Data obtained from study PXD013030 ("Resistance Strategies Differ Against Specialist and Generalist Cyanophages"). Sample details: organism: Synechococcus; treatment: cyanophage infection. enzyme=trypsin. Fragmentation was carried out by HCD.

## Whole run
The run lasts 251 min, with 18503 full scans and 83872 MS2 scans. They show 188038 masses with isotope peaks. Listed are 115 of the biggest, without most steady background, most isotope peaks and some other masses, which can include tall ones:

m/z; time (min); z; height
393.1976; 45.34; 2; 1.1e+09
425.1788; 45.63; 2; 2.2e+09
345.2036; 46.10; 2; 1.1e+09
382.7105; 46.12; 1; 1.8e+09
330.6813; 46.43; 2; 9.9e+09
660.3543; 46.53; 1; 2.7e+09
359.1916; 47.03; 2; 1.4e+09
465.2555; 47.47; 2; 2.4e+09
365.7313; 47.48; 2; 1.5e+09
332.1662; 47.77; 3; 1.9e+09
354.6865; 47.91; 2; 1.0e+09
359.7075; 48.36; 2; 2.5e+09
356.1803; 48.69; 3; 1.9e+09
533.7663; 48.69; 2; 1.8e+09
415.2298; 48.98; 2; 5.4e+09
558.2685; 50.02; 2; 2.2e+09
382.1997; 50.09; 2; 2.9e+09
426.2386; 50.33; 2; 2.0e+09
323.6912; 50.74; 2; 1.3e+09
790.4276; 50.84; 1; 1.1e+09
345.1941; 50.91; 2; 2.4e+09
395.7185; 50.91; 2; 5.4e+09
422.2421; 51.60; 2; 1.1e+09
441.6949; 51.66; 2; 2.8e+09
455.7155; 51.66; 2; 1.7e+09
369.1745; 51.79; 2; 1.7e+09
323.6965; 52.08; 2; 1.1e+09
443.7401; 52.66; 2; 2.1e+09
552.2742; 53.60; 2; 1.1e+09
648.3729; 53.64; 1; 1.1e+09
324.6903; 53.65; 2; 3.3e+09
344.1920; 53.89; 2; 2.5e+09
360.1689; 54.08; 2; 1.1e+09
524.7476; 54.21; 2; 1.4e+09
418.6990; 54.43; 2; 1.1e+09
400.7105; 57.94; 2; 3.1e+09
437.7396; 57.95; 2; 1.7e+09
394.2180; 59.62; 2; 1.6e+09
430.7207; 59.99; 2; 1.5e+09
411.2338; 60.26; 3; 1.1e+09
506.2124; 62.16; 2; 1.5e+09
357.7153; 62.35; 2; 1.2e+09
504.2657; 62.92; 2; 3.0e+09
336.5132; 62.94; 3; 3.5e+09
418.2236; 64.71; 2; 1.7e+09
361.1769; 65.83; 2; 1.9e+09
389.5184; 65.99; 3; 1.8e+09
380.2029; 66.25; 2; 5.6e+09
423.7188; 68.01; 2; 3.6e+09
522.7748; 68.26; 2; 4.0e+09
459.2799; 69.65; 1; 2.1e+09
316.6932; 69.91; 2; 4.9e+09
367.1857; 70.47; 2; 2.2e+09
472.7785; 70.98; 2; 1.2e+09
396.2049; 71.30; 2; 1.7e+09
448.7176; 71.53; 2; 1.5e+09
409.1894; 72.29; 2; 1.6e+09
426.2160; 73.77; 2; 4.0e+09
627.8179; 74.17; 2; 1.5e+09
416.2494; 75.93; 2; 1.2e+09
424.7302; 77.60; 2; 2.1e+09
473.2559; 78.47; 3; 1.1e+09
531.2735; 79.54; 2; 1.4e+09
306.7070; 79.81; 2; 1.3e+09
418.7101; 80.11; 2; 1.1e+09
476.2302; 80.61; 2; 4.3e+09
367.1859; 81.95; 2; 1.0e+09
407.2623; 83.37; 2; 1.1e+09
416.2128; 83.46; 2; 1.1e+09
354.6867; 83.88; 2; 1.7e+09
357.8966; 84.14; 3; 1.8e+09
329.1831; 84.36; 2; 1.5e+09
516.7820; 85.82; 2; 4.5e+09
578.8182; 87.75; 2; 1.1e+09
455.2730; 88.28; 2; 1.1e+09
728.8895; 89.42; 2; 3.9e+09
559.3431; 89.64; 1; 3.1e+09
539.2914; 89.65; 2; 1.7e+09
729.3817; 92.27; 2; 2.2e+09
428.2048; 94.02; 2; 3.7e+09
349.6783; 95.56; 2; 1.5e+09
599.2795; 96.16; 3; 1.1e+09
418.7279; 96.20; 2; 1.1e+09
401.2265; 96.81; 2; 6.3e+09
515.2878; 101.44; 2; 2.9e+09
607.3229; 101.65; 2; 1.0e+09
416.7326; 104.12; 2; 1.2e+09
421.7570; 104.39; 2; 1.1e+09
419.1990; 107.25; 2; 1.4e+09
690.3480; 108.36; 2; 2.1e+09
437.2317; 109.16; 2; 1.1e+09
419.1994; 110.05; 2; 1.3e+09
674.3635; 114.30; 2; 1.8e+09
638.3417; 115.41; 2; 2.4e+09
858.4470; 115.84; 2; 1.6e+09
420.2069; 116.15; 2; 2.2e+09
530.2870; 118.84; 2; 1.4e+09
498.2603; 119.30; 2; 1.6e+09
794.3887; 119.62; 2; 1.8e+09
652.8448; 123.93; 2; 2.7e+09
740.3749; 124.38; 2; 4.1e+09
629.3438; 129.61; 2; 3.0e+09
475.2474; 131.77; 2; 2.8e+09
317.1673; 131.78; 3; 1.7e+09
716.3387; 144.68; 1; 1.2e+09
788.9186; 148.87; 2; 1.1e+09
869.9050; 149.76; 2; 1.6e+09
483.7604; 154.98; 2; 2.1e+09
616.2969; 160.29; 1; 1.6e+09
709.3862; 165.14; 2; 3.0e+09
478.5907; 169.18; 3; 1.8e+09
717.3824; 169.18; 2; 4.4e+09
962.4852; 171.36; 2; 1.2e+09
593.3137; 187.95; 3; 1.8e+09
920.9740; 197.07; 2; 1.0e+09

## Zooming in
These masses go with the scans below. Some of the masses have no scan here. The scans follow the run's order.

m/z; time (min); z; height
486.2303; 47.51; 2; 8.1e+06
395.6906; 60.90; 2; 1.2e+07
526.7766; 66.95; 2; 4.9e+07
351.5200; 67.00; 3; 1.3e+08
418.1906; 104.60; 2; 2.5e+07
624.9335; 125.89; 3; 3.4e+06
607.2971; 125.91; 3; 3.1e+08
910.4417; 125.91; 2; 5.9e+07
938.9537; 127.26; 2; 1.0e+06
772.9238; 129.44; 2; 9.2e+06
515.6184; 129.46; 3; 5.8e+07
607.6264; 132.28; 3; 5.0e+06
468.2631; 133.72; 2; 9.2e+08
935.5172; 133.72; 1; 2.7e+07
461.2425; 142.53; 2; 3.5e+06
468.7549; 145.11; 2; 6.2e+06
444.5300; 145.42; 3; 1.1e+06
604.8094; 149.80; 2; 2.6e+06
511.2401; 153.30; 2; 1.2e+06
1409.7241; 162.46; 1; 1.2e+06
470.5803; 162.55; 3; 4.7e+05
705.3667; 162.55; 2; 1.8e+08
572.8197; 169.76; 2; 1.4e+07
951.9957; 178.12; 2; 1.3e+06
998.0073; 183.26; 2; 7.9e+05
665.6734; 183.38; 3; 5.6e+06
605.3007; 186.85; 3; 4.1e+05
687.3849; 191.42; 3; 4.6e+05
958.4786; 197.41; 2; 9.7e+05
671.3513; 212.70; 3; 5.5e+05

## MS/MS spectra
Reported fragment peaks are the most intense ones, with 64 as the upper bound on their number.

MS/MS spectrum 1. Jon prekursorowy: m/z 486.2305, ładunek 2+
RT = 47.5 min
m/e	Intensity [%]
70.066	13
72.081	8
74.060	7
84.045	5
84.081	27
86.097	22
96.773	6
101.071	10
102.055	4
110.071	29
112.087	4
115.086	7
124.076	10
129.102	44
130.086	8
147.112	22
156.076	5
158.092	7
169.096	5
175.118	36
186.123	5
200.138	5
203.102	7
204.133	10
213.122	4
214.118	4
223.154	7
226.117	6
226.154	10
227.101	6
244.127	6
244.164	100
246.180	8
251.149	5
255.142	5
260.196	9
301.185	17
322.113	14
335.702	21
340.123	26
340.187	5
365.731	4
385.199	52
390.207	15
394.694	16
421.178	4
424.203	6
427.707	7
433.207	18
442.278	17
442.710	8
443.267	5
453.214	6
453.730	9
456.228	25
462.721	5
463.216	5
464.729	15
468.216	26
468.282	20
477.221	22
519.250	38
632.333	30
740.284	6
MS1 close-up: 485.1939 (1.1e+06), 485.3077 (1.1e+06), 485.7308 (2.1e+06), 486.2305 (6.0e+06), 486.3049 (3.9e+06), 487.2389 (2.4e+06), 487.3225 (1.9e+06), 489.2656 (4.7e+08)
Best candidate: SDHIEAGSR - secure, 99%
Interpreted peaks: 175.118: y1, 390.207: y4, 519.250: y5, 632.333: y6, 385.199: y7(2+), 442.710: y8(2+), 340.123: b3, 158.092: y1-NH3, 322.113: b3-H2O, 477.221: precursor-H2O(2+), 84.045: immonium E-H2O, 86.097: immonium L/I, 102.055: immonium E, 110.071: immonium H, 112.087: immonium R-NH3

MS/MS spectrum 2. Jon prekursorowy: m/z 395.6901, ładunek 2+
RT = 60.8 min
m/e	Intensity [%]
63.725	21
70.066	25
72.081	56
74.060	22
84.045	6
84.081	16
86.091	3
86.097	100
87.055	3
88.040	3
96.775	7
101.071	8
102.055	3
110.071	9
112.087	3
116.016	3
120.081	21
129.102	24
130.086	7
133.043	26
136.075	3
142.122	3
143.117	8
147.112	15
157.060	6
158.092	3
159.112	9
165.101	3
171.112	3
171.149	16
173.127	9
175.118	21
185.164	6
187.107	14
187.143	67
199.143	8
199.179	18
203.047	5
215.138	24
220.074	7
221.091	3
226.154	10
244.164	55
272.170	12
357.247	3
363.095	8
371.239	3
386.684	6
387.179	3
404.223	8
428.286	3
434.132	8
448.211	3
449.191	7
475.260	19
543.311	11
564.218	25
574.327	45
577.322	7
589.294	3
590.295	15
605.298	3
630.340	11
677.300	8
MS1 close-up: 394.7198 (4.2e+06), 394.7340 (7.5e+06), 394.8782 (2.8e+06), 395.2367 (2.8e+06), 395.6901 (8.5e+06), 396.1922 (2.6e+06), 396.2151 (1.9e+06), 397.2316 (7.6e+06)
Best candidate: C(cam)SDALPK - secure, 99%
Interpreted peaks: 147.112: y1, 244.164: y2, 357.247: y3, 428.286: y4, 543.311: y5, 630.340: y6, 363.095: b3, 434.132: b4, 129.102: y1-H2O, 130.086: y1-NH3, 226.154: y2-H2O, 133.043: a1, 220.074: a2, 386.684: precursor-H2O(2+), 387.179: precursor-NH3(2+), 70.066: immonium P, 84.081: immonium K-NH3, 86.097: immonium L/I, 88.040: immonium D

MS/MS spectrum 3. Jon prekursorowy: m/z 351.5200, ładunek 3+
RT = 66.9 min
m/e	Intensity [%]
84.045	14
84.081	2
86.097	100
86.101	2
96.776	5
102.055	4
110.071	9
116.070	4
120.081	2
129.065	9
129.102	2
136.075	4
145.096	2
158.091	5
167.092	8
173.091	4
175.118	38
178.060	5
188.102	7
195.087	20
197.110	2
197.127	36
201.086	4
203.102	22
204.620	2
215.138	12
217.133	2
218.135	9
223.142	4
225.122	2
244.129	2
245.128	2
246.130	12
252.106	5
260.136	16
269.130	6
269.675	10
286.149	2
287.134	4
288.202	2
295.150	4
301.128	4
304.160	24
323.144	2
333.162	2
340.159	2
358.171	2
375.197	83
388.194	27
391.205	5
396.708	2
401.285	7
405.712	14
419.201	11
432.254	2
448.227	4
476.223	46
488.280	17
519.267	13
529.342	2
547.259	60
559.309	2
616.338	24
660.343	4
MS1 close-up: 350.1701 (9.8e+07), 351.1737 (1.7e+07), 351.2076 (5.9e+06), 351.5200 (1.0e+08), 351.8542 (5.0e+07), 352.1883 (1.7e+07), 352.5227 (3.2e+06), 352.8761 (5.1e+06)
Best candidate: EIGHGALAER - secure, 99%
Interpreted peaks: 175.118: y1, 304.160: y2, 375.197: y3, 188.102: y3(2+), 488.280: y4, 616.338: y6, 405.712: y8(2+), 158.091: y1-NH3, 286.149: y2-H2O, 287.134: y2-NH3, 358.171: y3-NH3, 396.708: y8-H2O(2+), 225.122: b2-H2O, 419.201: b4-H2O, 476.223: b5-H2O, 547.259: b6-H2O, 660.343: b7-H2O, 102.055: a1, 215.138: a2, 129.065: GA internal, 167.092: GH-CO internal, 173.091: AE-CO internal, 195.087: GH internal, 201.086: AE internal, 252.106: GHG internal, 323.144: GHGA internal, 84.045: immonium E-H2O, 86.097: immonium L/I, 110.071: immonium H

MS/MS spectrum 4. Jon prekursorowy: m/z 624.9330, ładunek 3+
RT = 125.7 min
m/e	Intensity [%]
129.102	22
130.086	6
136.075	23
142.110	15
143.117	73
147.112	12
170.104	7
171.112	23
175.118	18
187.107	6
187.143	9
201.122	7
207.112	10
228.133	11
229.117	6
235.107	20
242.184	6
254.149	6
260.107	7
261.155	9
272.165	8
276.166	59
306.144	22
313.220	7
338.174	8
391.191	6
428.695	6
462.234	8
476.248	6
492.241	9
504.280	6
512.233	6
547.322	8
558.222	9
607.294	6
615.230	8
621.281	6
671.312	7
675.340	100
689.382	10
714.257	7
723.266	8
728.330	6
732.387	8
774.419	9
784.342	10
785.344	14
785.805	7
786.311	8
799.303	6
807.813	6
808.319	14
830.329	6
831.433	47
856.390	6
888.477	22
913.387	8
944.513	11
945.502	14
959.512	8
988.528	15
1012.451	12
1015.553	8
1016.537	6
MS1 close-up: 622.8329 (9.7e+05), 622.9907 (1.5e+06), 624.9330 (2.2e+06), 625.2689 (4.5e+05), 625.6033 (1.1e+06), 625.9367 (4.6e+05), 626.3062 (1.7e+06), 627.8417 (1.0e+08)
Best candidate: unidentified

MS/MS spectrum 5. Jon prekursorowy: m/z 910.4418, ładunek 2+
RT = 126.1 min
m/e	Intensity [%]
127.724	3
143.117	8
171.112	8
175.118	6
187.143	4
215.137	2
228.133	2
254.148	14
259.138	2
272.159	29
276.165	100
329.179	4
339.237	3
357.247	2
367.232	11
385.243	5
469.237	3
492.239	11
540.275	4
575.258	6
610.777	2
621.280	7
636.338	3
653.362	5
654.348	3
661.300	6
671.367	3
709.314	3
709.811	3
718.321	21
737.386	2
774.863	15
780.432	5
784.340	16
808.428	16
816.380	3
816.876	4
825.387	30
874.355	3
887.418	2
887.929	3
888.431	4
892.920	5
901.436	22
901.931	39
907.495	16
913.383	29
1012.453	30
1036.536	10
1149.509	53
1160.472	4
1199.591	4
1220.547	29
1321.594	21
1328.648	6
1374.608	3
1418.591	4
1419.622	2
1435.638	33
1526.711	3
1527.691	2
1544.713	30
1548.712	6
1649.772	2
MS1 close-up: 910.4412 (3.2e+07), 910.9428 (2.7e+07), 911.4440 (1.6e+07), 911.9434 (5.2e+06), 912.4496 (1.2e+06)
Best candidate: GITINTAHVEYETDTR - secure, 99%
Interpreted peaks: 175.118: y1, 276.165: y2, 492.239: y4, 621.280: y5, 784.340: y6, 913.383: y7, 1012.453: y8, 1149.509: y9, 575.258: y9(2+), 1220.547: y10, 610.777: y10(2+), 1321.594: y11, 661.300: y11(2+), 1435.638: y12, 718.321: y12(2+), 1548.712: y13, 774.863: y13(2+), 1649.772: y14, 825.387: y14(2+), 171.112: b2, 272.159: b3, 385.243: b4, 671.367: b7, 808.428: b8, 907.495: b9, 1036.536: b10, 1199.591: b11, 1328.648: b12, 1544.713: b14, 259.138: y2-NH3, 709.314: y12-H2O(2+), 709.811: y12-NH3(2+), 816.380: y14-H2O(2+), 816.876: y14-NH3(2+), 254.148: b3-H2O, 367.232: b4-H2O, 653.362: b7-H2O, 654.348: b7-NH3, 1526.711: b14-H2O, 1527.691: b14-NH3, 143.117: a2, 357.247: a4, 780.432: a8, 901.436: precursor-H2O(2+), 901.931: precursor-NH3(2+), 187.143: IT-CO internal, 215.137: IT internal, 228.133: IN internal, 329.179: TIN internal

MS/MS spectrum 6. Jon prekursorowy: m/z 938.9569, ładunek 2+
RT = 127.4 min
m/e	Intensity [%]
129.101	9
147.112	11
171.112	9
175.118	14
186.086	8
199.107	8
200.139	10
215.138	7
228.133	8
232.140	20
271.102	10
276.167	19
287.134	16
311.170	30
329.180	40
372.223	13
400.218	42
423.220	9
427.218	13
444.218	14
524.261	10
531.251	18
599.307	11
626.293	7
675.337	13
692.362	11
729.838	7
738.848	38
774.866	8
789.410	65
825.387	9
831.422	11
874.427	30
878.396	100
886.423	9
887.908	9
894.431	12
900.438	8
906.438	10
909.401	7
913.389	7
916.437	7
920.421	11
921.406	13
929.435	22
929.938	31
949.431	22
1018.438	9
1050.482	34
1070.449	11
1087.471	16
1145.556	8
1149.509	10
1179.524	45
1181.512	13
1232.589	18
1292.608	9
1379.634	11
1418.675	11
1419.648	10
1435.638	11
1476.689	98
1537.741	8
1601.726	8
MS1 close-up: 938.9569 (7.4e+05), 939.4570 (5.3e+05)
Best candidate: (cam)-GITINTAHVEYETDTR - uncertain, 40%
Interpreted peaks: 175.118: y1, 276.167: y2, 913.389: y7, 1149.509: y9, 1435.638: y12, 774.866: y13(2+), 825.387: y14(2+), 228.133: b2, 329.180: b3, 1601.726: b14, 311.170: b3-H2O, 200.139: a2, 929.938: precursor-H2O(2+)

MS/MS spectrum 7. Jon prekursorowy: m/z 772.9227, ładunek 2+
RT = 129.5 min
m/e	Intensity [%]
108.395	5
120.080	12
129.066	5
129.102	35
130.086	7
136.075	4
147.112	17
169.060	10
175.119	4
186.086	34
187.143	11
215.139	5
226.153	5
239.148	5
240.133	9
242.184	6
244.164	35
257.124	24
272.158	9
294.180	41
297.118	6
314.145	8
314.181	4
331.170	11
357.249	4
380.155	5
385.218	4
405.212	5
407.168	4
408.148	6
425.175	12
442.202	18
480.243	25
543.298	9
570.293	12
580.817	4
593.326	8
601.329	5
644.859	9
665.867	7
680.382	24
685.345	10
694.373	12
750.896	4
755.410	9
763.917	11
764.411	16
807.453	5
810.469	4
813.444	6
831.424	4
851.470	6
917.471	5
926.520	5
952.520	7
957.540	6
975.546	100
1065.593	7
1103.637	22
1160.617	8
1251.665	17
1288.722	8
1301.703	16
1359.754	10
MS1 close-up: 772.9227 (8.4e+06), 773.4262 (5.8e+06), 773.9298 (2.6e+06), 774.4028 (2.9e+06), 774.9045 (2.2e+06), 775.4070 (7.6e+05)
Best candidate: GQAGQKPALTIGEFK - secure, 99%
Interpreted peaks: 147.112: y1, 294.180: y2, 480.243: y4, 593.326: y5, 694.373: y6, 807.453: y7, 975.546: y9, 1103.637: y10, 1288.722: y12, 644.859: y12(2+), 1359.754: y13, 680.382: y13(2+), 186.086: b2, 257.124: b3, 314.145: b4, 442.202: b5, 570.293: b6, 851.470: b9, 952.520: b10, 1065.593: b11, 1251.665: b13, 129.102: y1-H2O, 130.086: y1-NH3, 405.212: y3-H2O, 957.540: y9-H2O, 169.060: b2-NH3, 297.118: b4-NH3, 425.175: b5-NH3, 763.917: precursor-H2O(2+), 764.411: precursor-NH3(2+), 129.066: AG internal, 226.153: KP internal, 314.181: GQK internal, 385.218: AGQK internal, 120.080: immonium F
Probable co-eluting peptide: TIGIYAIKPSAADPK/2 at m/z 772.94, with 215.139: b2, 244.164: y2, 272.158: b3, 685.345: y7, 813.444: y8, 926.520: y9, 1301.703: b13

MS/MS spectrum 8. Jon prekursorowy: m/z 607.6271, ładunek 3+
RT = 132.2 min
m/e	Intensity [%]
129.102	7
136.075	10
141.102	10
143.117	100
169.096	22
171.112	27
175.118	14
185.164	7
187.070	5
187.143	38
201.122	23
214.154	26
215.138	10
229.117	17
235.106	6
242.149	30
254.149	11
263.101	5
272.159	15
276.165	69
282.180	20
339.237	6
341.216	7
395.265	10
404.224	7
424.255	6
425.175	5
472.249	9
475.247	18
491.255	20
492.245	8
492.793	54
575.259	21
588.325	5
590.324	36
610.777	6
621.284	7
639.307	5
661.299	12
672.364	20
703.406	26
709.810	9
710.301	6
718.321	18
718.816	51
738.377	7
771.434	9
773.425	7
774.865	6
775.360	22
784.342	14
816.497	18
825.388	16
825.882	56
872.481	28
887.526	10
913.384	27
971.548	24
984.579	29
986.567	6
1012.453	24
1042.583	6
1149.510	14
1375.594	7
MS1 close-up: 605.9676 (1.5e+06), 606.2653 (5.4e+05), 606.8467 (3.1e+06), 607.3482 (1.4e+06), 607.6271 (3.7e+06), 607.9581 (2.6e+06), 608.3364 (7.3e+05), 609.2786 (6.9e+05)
Relative to scan 5, the neutral mass is about 0.99 Da heavier. The peaks in common include that scan's y5, y6, y7, y8, y9, y9(2+), y10(2+) and y11(2+). Shifted by that mass, divided by the ion's charge: that scan's y12(2+) to 718.816, y13(2+) to 775.360, y14(2+) to 825.882.
Best candidate: GITIN(deam)TAHVEYETDTR - probable, 95%
Interpreted peaks: 175.118: y1, 276.165: y2, 492.245: y4, 621.284: y5, 784.342: y6, 913.384: y7, 1012.453: y8, 1149.510: y9, 575.259: y9(2+), 610.777: y10(2+), 661.299: y11(2+), 718.816: y12(2+), 775.360: y13(2+), 825.882: y14(2+), 171.112: b2, 272.159: b3, 709.810: y12-H2O(2+), 710.301: y12-NH3(2+), 254.149: b3-H2O, 143.117: a2, 187.143: IT-CO internal, 201.122: IN(deam)-CO internal, 215.138: IT internal, 229.117: IN(deam) internal, 425.175: N(deam)TAH internal, 136.075: immonium Y

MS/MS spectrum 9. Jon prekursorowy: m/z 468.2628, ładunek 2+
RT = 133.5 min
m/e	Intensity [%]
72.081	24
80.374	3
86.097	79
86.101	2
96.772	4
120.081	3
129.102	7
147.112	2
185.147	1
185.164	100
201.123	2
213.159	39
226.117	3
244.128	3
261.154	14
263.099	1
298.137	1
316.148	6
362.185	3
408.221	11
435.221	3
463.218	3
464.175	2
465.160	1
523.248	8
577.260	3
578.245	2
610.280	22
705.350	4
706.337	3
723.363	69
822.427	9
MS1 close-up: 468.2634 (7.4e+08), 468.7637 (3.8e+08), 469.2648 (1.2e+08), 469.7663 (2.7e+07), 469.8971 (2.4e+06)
Best candidate: LVLSDFNK - secure, 99%
Interpreted peaks: 147.112: y1, 261.154: y2, 408.221: y3, 523.248: y4, 610.280: y5, 723.363: y6, 362.185: y6(2+), 822.427: y7, 213.159: b2, 129.102: y1-H2O, 244.128: y2-NH3, 705.350: y6-H2O, 706.337: y6-NH3, 185.164: a2, 201.123: LS internal, 263.099: DF internal, 298.137: LSD-H2O internal, 316.148: LSD internal, 463.218: LSDF internal, 464.175: SDFN internal, 72.081: immonium V, 86.097: immonium L/I, 120.081: immonium F

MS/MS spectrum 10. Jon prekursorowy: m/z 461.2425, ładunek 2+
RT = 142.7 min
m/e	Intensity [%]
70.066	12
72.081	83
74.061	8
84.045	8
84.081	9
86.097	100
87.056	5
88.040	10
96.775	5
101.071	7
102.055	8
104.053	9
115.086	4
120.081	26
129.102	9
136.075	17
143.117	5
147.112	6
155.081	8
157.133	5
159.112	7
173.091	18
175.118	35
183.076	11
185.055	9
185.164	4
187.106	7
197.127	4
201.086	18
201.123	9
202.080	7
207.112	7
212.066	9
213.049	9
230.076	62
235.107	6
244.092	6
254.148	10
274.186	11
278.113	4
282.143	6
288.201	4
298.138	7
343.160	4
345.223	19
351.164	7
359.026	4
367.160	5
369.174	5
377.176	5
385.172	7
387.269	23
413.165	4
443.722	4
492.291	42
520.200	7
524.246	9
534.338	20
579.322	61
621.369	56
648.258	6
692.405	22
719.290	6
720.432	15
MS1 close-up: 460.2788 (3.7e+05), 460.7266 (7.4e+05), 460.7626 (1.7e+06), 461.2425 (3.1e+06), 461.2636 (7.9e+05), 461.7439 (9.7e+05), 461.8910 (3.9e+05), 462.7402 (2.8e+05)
Best candidate: DNLSFGLR - secure, 99%
Interpreted peaks: 175.118: y1, 288.201: y2, 345.223: y3, 492.291: y4, 579.322: y5, 692.405: y6, 230.076: b2, 343.160: b3, 212.066: b2-H2O, 213.049: b2-NH3, 413.165: b4-NH3, 88.040: a1, 202.080: a2, 201.123: LS internal, 207.112: SF-CO internal, 235.107: SF internal, 86.097: immonium L/I, 87.056: immonium N, 120.081: immonium F

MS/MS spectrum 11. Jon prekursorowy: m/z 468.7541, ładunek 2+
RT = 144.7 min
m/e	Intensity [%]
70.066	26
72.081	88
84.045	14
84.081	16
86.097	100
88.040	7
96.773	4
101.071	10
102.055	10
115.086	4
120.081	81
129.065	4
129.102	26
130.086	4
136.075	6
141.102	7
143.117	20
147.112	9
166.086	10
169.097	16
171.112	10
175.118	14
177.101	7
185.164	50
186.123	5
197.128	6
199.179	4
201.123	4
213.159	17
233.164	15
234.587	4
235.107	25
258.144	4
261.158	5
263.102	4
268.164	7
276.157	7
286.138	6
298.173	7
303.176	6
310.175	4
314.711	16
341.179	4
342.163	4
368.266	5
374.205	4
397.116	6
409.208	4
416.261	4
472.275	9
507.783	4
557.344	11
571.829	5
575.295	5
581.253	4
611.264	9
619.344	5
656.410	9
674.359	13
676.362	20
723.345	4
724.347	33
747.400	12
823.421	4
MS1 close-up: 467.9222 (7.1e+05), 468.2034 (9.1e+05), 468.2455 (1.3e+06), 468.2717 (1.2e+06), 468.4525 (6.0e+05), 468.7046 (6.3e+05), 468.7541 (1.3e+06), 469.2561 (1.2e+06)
Relative to scan 9, the neutral mass is about 0.98 Da heavier. Recurring here: scan 9's b2 and y1. Moved by the same mass: that scan's y3 to 409.208, y5 to 611.264, y6 to 724.347, y7 to 823.421.
Best candidate: LVLSDFN(deam)K - favoured, 70%
Interpreted peaks: 147.112: y1, 409.208: y3, 611.264: y5, 724.347: y6, 823.421: y7, 213.159: b2, 129.102: y1-H2O, 130.086: y1-NH3, 185.164: a2, 201.123: LS internal, 235.107: DF-CO internal, 263.102: DF internal, 72.081: immonium V, 84.081: immonium K-NH3, 86.097: immonium L/I, 88.040: immonium D, 120.081: immonium F

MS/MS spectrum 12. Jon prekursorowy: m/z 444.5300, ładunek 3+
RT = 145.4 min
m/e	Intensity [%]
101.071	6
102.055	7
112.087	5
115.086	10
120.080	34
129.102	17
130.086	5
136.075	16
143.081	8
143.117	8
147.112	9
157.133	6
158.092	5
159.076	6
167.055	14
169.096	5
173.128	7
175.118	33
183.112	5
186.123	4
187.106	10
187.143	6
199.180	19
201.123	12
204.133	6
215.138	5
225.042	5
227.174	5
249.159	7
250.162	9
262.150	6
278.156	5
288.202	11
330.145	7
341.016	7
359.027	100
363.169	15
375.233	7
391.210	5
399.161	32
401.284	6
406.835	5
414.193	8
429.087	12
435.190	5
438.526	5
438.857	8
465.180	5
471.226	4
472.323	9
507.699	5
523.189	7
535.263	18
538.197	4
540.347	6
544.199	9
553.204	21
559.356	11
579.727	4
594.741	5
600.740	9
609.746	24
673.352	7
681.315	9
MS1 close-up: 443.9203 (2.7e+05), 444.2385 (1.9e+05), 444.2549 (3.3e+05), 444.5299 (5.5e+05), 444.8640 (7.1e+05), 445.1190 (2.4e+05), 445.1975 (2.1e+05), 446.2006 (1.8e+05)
Best candidate: LLSGC(cam)LDC(cam)LSR, carrying a calcium ion in place of two protons (+37.947 Da) at an undetermined site - probable, 90%
Interpreted peaks: 175.118: y1, 262.150: y2, 375.233: y3, 535.263: y4, 553.204: y9(2+), 609.746: y10(2+), 406.835: y10(3+), 227.174: b2, 158.092: y1-NH3, 544.199: y9-H2O(2+), 600.740: y10-H2O(2+), 199.180: a2, 438.526: precursor-H2O(3+), 112.087: immonium R-NH3, 438.857: precursor-H2O(3+) iso1

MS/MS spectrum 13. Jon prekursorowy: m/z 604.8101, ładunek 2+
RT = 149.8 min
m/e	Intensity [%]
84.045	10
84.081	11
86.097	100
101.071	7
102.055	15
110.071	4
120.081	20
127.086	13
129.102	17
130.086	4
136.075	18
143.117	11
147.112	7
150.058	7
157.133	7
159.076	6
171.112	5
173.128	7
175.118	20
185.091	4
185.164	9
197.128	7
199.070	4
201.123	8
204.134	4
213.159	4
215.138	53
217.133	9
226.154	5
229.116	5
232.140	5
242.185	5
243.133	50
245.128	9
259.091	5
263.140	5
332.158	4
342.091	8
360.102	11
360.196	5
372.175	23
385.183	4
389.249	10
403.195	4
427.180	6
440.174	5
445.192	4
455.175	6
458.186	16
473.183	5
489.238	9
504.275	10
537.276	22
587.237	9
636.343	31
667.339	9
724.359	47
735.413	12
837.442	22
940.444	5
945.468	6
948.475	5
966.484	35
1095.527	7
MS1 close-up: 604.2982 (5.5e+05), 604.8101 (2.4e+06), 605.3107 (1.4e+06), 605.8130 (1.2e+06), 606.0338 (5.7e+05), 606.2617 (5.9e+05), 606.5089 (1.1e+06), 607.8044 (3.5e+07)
Best candidate: LEELGYDLTR - secure, 99%
Interpreted peaks: 175.118: y1, 389.249: y3, 504.275: y4, 667.339: y5, 724.359: y6, 837.442: y7, 966.484: y8, 1095.527: y9, 243.133: b2, 372.175: b3, 948.475: y8-H2O, 215.138: a2, 143.117: LG-CO internal, 171.112: LG internal, 201.123: DL-CO internal, 229.116: DL internal, 259.091: EE internal, 84.045: immonium E-H2O, 86.097: immonium L/I, 102.055: immonium E, 136.075: immonium Y

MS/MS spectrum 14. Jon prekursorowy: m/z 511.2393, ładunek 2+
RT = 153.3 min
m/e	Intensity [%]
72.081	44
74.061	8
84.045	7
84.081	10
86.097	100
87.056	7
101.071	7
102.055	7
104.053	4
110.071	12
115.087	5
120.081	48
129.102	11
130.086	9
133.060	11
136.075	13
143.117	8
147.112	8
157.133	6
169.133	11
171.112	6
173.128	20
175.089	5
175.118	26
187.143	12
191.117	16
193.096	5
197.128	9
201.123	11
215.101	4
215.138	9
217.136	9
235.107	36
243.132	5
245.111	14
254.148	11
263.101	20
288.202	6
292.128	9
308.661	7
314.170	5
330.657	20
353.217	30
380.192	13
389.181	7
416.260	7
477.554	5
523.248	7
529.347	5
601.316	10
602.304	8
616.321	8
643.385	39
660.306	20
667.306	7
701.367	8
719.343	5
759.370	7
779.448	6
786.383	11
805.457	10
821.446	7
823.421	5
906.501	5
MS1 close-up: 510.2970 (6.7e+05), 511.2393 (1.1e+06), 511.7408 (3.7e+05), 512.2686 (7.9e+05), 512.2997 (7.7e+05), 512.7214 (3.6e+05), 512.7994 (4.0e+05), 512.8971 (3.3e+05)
Best candidate: not identified

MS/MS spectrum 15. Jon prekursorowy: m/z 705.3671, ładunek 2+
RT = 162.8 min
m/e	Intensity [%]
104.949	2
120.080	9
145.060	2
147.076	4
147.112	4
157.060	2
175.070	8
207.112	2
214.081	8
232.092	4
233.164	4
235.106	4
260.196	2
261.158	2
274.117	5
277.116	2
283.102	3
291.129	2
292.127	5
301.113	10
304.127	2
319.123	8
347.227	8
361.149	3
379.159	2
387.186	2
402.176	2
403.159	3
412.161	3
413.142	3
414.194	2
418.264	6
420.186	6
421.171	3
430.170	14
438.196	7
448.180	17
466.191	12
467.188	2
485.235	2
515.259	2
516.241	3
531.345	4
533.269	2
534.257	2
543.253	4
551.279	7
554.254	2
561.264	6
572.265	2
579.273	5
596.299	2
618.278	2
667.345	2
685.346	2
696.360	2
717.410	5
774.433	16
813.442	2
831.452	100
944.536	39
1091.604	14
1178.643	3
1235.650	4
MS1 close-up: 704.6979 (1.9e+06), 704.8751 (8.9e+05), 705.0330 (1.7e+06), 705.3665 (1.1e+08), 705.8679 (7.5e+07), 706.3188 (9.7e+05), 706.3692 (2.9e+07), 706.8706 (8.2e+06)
Best candidate: SSGSFIGGGELASLK - secure, 99%
Interpreted peaks: 147.112: y1, 260.196: y2, 347.227: y3, 418.264: y4, 531.345: y5, 717.410: y7, 774.433: y8, 831.452: y9, 944.536: y10, 1091.604: y11, 1178.643: y12, 1235.650: y13, 175.070: b2, 232.092: b3, 319.123: b4, 466.191: b5, 579.273: b6, 813.442: y9-H2O, 157.060: b2-H2O, 214.081: b3-H2O, 301.113: b4-H2O, 448.180: b5-H2O, 561.264: b6-H2O, 147.076: a2, 291.129: a4, 438.196: a5, 551.279: a6, 696.360: precursor-H2O(2+), 145.060: SG internal, 207.112: SF-CO internal, 233.164: FI-CO internal, 235.106: SF internal, 261.158: FI internal, 274.117: GSF-H2O internal, 292.127: GSF internal, 379.159: SGSF internal, 120.080: immonium F

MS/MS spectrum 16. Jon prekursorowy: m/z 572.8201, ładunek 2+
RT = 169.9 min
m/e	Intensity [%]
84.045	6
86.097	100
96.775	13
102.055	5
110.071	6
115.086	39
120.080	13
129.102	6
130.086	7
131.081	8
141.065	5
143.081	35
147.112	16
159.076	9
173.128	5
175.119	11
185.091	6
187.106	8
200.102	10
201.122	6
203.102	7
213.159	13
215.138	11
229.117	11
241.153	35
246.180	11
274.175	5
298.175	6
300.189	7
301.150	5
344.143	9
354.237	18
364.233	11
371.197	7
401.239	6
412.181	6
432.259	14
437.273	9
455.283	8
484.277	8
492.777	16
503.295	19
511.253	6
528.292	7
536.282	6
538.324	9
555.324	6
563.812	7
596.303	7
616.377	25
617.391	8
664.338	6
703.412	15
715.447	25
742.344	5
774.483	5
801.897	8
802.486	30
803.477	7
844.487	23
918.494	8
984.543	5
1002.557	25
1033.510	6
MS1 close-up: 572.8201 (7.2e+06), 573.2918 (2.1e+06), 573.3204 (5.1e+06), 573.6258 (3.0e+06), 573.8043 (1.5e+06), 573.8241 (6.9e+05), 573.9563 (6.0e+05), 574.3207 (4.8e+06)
Best candidate: AAGTEVLAWVK - secure, 99%
Interpreted peaks: 147.112: y1, 246.180: y2, 432.259: y3, 503.295: y4, 616.377: y5, 715.447: y6, 844.487: y7, 1002.557: y9, 143.081: b2, 200.102: b3, 301.150: b4, 129.102: y1-H2O, 130.086: y1-NH3, 984.543: y9-H2O, 492.777: y9-H2O(2+), 528.292: y10-H2O(2+), 412.181: b5-H2O, 511.253: b6-H2O, 115.086: a2, 563.812: precursor-H2O(2+), 131.081: GT-CO internal, 141.065: GT-H2O internal, 159.076: GT internal, 201.122: EV-CO internal, 213.159: VL internal, 229.117: EV internal, 84.045: immonium E-H2O, 86.097: immonium L/I, 102.055: immonium E

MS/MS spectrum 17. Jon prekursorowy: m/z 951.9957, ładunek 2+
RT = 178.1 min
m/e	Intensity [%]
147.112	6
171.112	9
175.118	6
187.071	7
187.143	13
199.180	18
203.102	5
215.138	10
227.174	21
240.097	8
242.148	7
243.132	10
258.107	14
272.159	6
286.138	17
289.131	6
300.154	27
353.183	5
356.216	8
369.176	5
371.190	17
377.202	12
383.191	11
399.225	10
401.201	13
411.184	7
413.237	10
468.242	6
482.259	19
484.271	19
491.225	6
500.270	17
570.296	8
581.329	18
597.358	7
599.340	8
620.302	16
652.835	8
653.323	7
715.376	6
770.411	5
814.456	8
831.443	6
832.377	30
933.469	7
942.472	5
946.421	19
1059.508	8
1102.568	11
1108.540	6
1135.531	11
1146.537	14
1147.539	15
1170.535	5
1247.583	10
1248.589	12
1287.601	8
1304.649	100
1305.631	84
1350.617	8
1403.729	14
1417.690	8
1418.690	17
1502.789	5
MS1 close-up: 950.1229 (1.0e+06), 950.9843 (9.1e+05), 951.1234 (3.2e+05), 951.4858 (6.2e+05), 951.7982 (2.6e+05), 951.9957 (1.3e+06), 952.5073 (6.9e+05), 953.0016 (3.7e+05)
Best candidate: TIGEVVPVNYGALVC(cam)KPS - probable, 90%
Interpreted peaks: 203.102: y2, 491.225: y4, 831.443: y8, 1108.540: y10, 1304.649: y12, 652.835: y12(2+), 1403.729: y13, 1502.789: y14, 215.138: b2, 272.159: b3, 401.201: b4, 500.270: b5, 599.340: b6, 383.191: b4-H2O, 482.259: b5-H2O, 581.329: b6-H2O, 187.143: a2, 242.148: GAL internal, 286.138: GEV internal, 300.154: IGE internal, 399.225: IGEV internal
Probable co-eluting peptide: ILEQLGTSINPDGWTEK/2 at m/z 950.99, with 147.112: y1, 227.174: b2, 356.216: b3, 377.202: y3, 484.271: b4, 597.358: b5, 620.302: y5, 832.377: y7, 946.421: y8, 1059.508: y9, 1146.537: y10, 1247.583: y11, 1417.690: y13

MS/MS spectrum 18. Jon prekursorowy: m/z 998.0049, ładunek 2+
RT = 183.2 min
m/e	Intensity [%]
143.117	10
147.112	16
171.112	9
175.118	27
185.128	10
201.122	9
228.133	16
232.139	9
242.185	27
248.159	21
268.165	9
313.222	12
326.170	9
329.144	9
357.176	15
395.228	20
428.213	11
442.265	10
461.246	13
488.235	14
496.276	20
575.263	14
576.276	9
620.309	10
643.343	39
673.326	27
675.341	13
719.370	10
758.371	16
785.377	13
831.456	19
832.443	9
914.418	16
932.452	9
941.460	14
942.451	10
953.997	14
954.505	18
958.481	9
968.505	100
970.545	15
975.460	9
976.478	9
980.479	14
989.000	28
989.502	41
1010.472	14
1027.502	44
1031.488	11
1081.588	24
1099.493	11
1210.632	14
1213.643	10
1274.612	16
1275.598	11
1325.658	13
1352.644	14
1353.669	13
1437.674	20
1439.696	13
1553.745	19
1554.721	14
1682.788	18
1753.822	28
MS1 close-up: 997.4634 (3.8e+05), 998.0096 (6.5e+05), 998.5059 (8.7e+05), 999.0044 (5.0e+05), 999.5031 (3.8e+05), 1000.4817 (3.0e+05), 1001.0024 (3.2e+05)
Best candidate: LKAENNDELPLDFTFTK - secure, 99%
Interpreted peaks: 147.112: y1, 248.159: y2, 395.228: y3, 496.276: y4, 643.343: y5, 758.371: y6, 968.505: y8, 1081.588: y9, 1210.632: y10, 1325.658: y11, 1439.696: y12, 1553.745: y13, 1682.788: y14, 1753.822: y15, 941.460: y16(2+), 242.185: b2, 313.222: b3, 442.265: b4, 785.377: b7, 914.418: b8, 1027.502: b9, 932.452: y16-H2O(2+), 1010.472: b9-NH3, 989.000: precursor-H2O(2+), 326.170: PLD internal, 989.502: precursor-H2O(2+) iso1

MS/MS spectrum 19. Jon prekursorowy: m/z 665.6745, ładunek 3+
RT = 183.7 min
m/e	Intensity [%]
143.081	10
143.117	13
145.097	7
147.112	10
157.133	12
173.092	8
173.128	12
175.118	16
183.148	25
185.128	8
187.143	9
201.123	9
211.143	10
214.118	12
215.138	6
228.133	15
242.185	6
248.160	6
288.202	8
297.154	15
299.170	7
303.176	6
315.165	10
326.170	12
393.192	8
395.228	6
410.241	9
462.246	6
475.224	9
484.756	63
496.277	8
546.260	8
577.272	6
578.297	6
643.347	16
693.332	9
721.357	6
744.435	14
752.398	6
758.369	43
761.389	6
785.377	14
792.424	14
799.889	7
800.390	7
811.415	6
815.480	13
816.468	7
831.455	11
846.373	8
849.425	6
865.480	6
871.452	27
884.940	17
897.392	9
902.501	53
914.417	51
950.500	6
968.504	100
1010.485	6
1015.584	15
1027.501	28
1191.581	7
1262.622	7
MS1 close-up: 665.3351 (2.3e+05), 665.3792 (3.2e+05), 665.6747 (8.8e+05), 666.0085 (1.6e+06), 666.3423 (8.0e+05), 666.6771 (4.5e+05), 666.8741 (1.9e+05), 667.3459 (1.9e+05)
The same neutral mass as scan 18, in a different charge state. Shared peaks include that scan's b9, y1, y2, y3, y4, y5, y6 and y8.
Best candidate: LKAENNDELPLDFTFTK - secure, 99%
Interpreted peaks: 147.112: y1, 248.160: y2, 395.228: y3, 496.277: y4, 643.347: y5, 758.369: y6, 871.452: y7, 968.504: y8, 484.756: y8(2+), 242.185: b2, 785.377: b7, 393.192: b7(2+), 914.417: b8, 1027.501: b9, 950.500: y8-H2O, 897.392: b8-NH3, 183.148: LP-CO internal, 211.143: LP internal, 326.170: PLD internal, 721.357: PLDFTF internal

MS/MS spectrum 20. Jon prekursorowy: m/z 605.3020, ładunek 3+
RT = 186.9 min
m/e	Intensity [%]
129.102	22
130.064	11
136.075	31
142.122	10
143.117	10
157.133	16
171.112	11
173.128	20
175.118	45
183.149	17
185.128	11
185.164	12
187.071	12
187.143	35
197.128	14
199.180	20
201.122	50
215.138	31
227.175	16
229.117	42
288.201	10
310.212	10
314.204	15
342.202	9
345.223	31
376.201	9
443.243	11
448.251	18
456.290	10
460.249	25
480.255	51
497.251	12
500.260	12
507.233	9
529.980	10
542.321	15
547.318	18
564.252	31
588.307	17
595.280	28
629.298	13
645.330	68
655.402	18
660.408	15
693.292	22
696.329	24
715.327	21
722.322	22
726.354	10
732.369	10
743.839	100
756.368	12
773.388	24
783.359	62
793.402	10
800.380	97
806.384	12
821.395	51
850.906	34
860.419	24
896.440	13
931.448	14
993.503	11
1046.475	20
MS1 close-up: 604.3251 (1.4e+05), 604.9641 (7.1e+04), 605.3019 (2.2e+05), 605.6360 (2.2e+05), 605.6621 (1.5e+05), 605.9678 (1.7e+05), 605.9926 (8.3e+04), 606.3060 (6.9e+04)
Best candidate: LTIGGEEVPLSTDGTFR, carrying a sodium ion in place of a proton (+21.982 Da) at an undetermined site - probable, 90%
Interpreted peaks: 175.118: y1, 480.255: y4, 595.280: y5, 696.329: y6, 783.359: y7, 896.440: y8, 993.503: y9, 497.251: y9(2+), 715.327: y13(2+), 743.839: y14(2+), 800.380: y15(2+), 850.906: y16(2+), 215.138: b2, 722.322: b7, 821.395: b8, 197.128: b2-H2O, 310.212: b3-H2O, 187.143: a2, 793.402: a8, 143.117: IG-CO internal, 171.112: IG internal, 173.128: LS-CO internal, 201.122: LS internal, 229.117: EV internal

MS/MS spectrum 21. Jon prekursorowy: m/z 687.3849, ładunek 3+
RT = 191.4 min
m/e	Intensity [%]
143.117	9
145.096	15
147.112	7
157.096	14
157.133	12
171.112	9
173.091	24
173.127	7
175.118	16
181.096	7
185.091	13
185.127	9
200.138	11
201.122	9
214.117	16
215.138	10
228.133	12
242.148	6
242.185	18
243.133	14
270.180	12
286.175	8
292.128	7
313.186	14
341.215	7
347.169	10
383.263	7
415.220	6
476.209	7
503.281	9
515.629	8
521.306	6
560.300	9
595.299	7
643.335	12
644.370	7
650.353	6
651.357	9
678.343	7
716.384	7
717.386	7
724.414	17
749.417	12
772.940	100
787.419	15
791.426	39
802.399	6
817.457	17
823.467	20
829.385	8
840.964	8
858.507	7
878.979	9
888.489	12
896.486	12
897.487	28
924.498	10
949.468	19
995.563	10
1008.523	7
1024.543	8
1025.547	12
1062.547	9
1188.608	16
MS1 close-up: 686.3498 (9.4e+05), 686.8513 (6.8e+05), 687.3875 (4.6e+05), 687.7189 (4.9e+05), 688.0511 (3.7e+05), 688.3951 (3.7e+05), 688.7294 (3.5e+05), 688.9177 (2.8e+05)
Best candidate: TALETPPLEIHTLGAEVLR - secure, 99%
Interpreted peaks: 175.118: y1, 644.370: y6, 858.507: y8, 995.563: y9, 724.414: y13(2+), 772.940: y14(2+), 173.091: b2, 286.175: b3, 415.220: b4, 878.979: y16-H2O(2+), 643.335: b12-H2O(2+), 145.096: a2, 242.148: LGA internal

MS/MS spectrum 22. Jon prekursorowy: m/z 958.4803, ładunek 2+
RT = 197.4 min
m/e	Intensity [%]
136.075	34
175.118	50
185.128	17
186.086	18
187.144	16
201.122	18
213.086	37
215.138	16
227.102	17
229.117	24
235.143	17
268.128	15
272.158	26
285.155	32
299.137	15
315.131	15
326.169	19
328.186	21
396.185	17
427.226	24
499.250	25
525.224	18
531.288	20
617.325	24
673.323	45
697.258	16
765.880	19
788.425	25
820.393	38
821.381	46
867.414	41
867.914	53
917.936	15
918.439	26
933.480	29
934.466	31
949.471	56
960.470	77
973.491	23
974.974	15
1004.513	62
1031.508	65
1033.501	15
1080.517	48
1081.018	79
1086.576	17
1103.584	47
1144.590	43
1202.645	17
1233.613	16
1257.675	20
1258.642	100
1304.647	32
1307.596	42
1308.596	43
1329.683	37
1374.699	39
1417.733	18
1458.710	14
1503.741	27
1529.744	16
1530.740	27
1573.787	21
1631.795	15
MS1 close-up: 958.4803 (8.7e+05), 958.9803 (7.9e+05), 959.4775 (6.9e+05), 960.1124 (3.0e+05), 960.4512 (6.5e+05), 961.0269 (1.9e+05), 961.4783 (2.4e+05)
Best candidate: QGVQEGDVVALFAENSPR - secure, 99%
Interpreted peaks: 175.118: y1, 673.323: y6, 820.393: y7, 933.480: y8, 1004.513: y9, 1103.584: y10, 1202.645: y11, 1374.699: y13, 1503.741: y14, 1631.795: y15, 186.086: b2, 285.155: b3, 268.128: b3-NH3, 396.185: b4-NH3, 525.224: b5-NH3, 949.471: precursor-H2O(2+), 315.131: QEG internal

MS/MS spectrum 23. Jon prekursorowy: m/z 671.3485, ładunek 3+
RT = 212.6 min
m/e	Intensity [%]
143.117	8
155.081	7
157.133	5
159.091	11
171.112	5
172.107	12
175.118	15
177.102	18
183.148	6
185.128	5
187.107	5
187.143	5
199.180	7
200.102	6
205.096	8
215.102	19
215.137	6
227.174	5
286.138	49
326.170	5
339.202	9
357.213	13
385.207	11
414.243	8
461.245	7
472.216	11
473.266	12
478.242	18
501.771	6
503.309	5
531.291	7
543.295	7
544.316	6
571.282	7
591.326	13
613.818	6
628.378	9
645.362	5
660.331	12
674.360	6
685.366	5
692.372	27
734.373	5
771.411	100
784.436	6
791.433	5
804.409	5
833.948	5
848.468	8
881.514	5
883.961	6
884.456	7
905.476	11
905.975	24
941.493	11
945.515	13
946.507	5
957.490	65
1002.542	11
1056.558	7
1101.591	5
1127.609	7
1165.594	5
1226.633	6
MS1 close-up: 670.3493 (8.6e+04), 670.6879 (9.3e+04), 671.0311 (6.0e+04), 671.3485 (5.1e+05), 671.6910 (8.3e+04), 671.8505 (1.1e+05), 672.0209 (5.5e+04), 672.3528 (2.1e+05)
Best candidate: GFETSVLLYGPGVTLGVM(ox)R - probable, 90%
Interpreted peaks: 175.118: y1, 478.242: y4, 591.326: y5, 692.372: y6, 848.468: y8, 945.515: y9, 473.266: y9(2+), 1002.542: y10, 501.771: y10(2+), 1165.594: y11, 205.096: b2, 734.373: b7, 414.243: y4-CH4SO, 628.378: y6-CH4SO, 674.360: y6-H2O, 881.514: y9-CH4SO, 177.102: a2
Probable co-eluting peptide: VDAVWPWLAER/2 at m/z 671.35, with 215.102: b2, 286.138: b3, 385.207: b4, 571.282: b5, 771.411: y6, 957.490: y7, 1056.558: y8

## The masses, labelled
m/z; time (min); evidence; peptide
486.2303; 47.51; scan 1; SDHIEAGSR
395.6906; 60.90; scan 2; C(cam)SDALPK
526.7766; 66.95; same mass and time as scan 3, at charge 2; EIGHGALAER
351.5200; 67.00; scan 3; EIGHGALAER
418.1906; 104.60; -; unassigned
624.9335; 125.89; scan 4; unassigned
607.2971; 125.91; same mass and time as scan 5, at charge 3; GITINTAHVEYETDTR
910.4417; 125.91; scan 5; GITINTAHVEYETDTR
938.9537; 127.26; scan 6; (cam)-GITINTAHVEYETDTR (only a guess)
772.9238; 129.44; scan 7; GQAGQKPALTIGEFK
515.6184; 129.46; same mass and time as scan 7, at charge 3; GQAGQKPALTIGEFK
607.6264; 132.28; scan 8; GITIN(deam)TAHVEYETDTR
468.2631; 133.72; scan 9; LVLSDFNK
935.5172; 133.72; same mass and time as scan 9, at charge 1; LVLSDFNK
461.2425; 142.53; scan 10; DNLSFGLR
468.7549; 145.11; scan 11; LVLSDFN(deam)K (uncertain)
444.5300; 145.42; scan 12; LLSGC(cam)LDC(cam)LSR and a calcium ion in place of two protons (+37.947 Da), position not fixed by the fragments
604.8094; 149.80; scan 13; LEELGYDLTR
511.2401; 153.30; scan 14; unassigned
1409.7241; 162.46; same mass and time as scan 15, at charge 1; SSGSFIGGGELASLK
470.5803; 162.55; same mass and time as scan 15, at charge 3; SSGSFIGGGELASLK
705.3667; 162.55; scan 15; SSGSFIGGGELASLK
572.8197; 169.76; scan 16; AAGTEVLAWVK
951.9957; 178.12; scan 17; TIGEVVPVNYGALVC(cam)KPS
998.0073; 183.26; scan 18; LKAENNDELPLDFTFTK
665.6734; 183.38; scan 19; LKAENNDELPLDFTFTK
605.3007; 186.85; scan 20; LTIGGEEVPLSTDGTFR, carrying a sodium ion in place of a proton (+21.982 Da) at an undetermined site
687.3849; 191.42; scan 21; TALETPPLEIHTLGAEVLR
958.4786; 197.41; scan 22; QGVQEGDVVALFAENSPR
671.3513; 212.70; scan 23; GFETSVLLYGPGVTLGVM(ox)R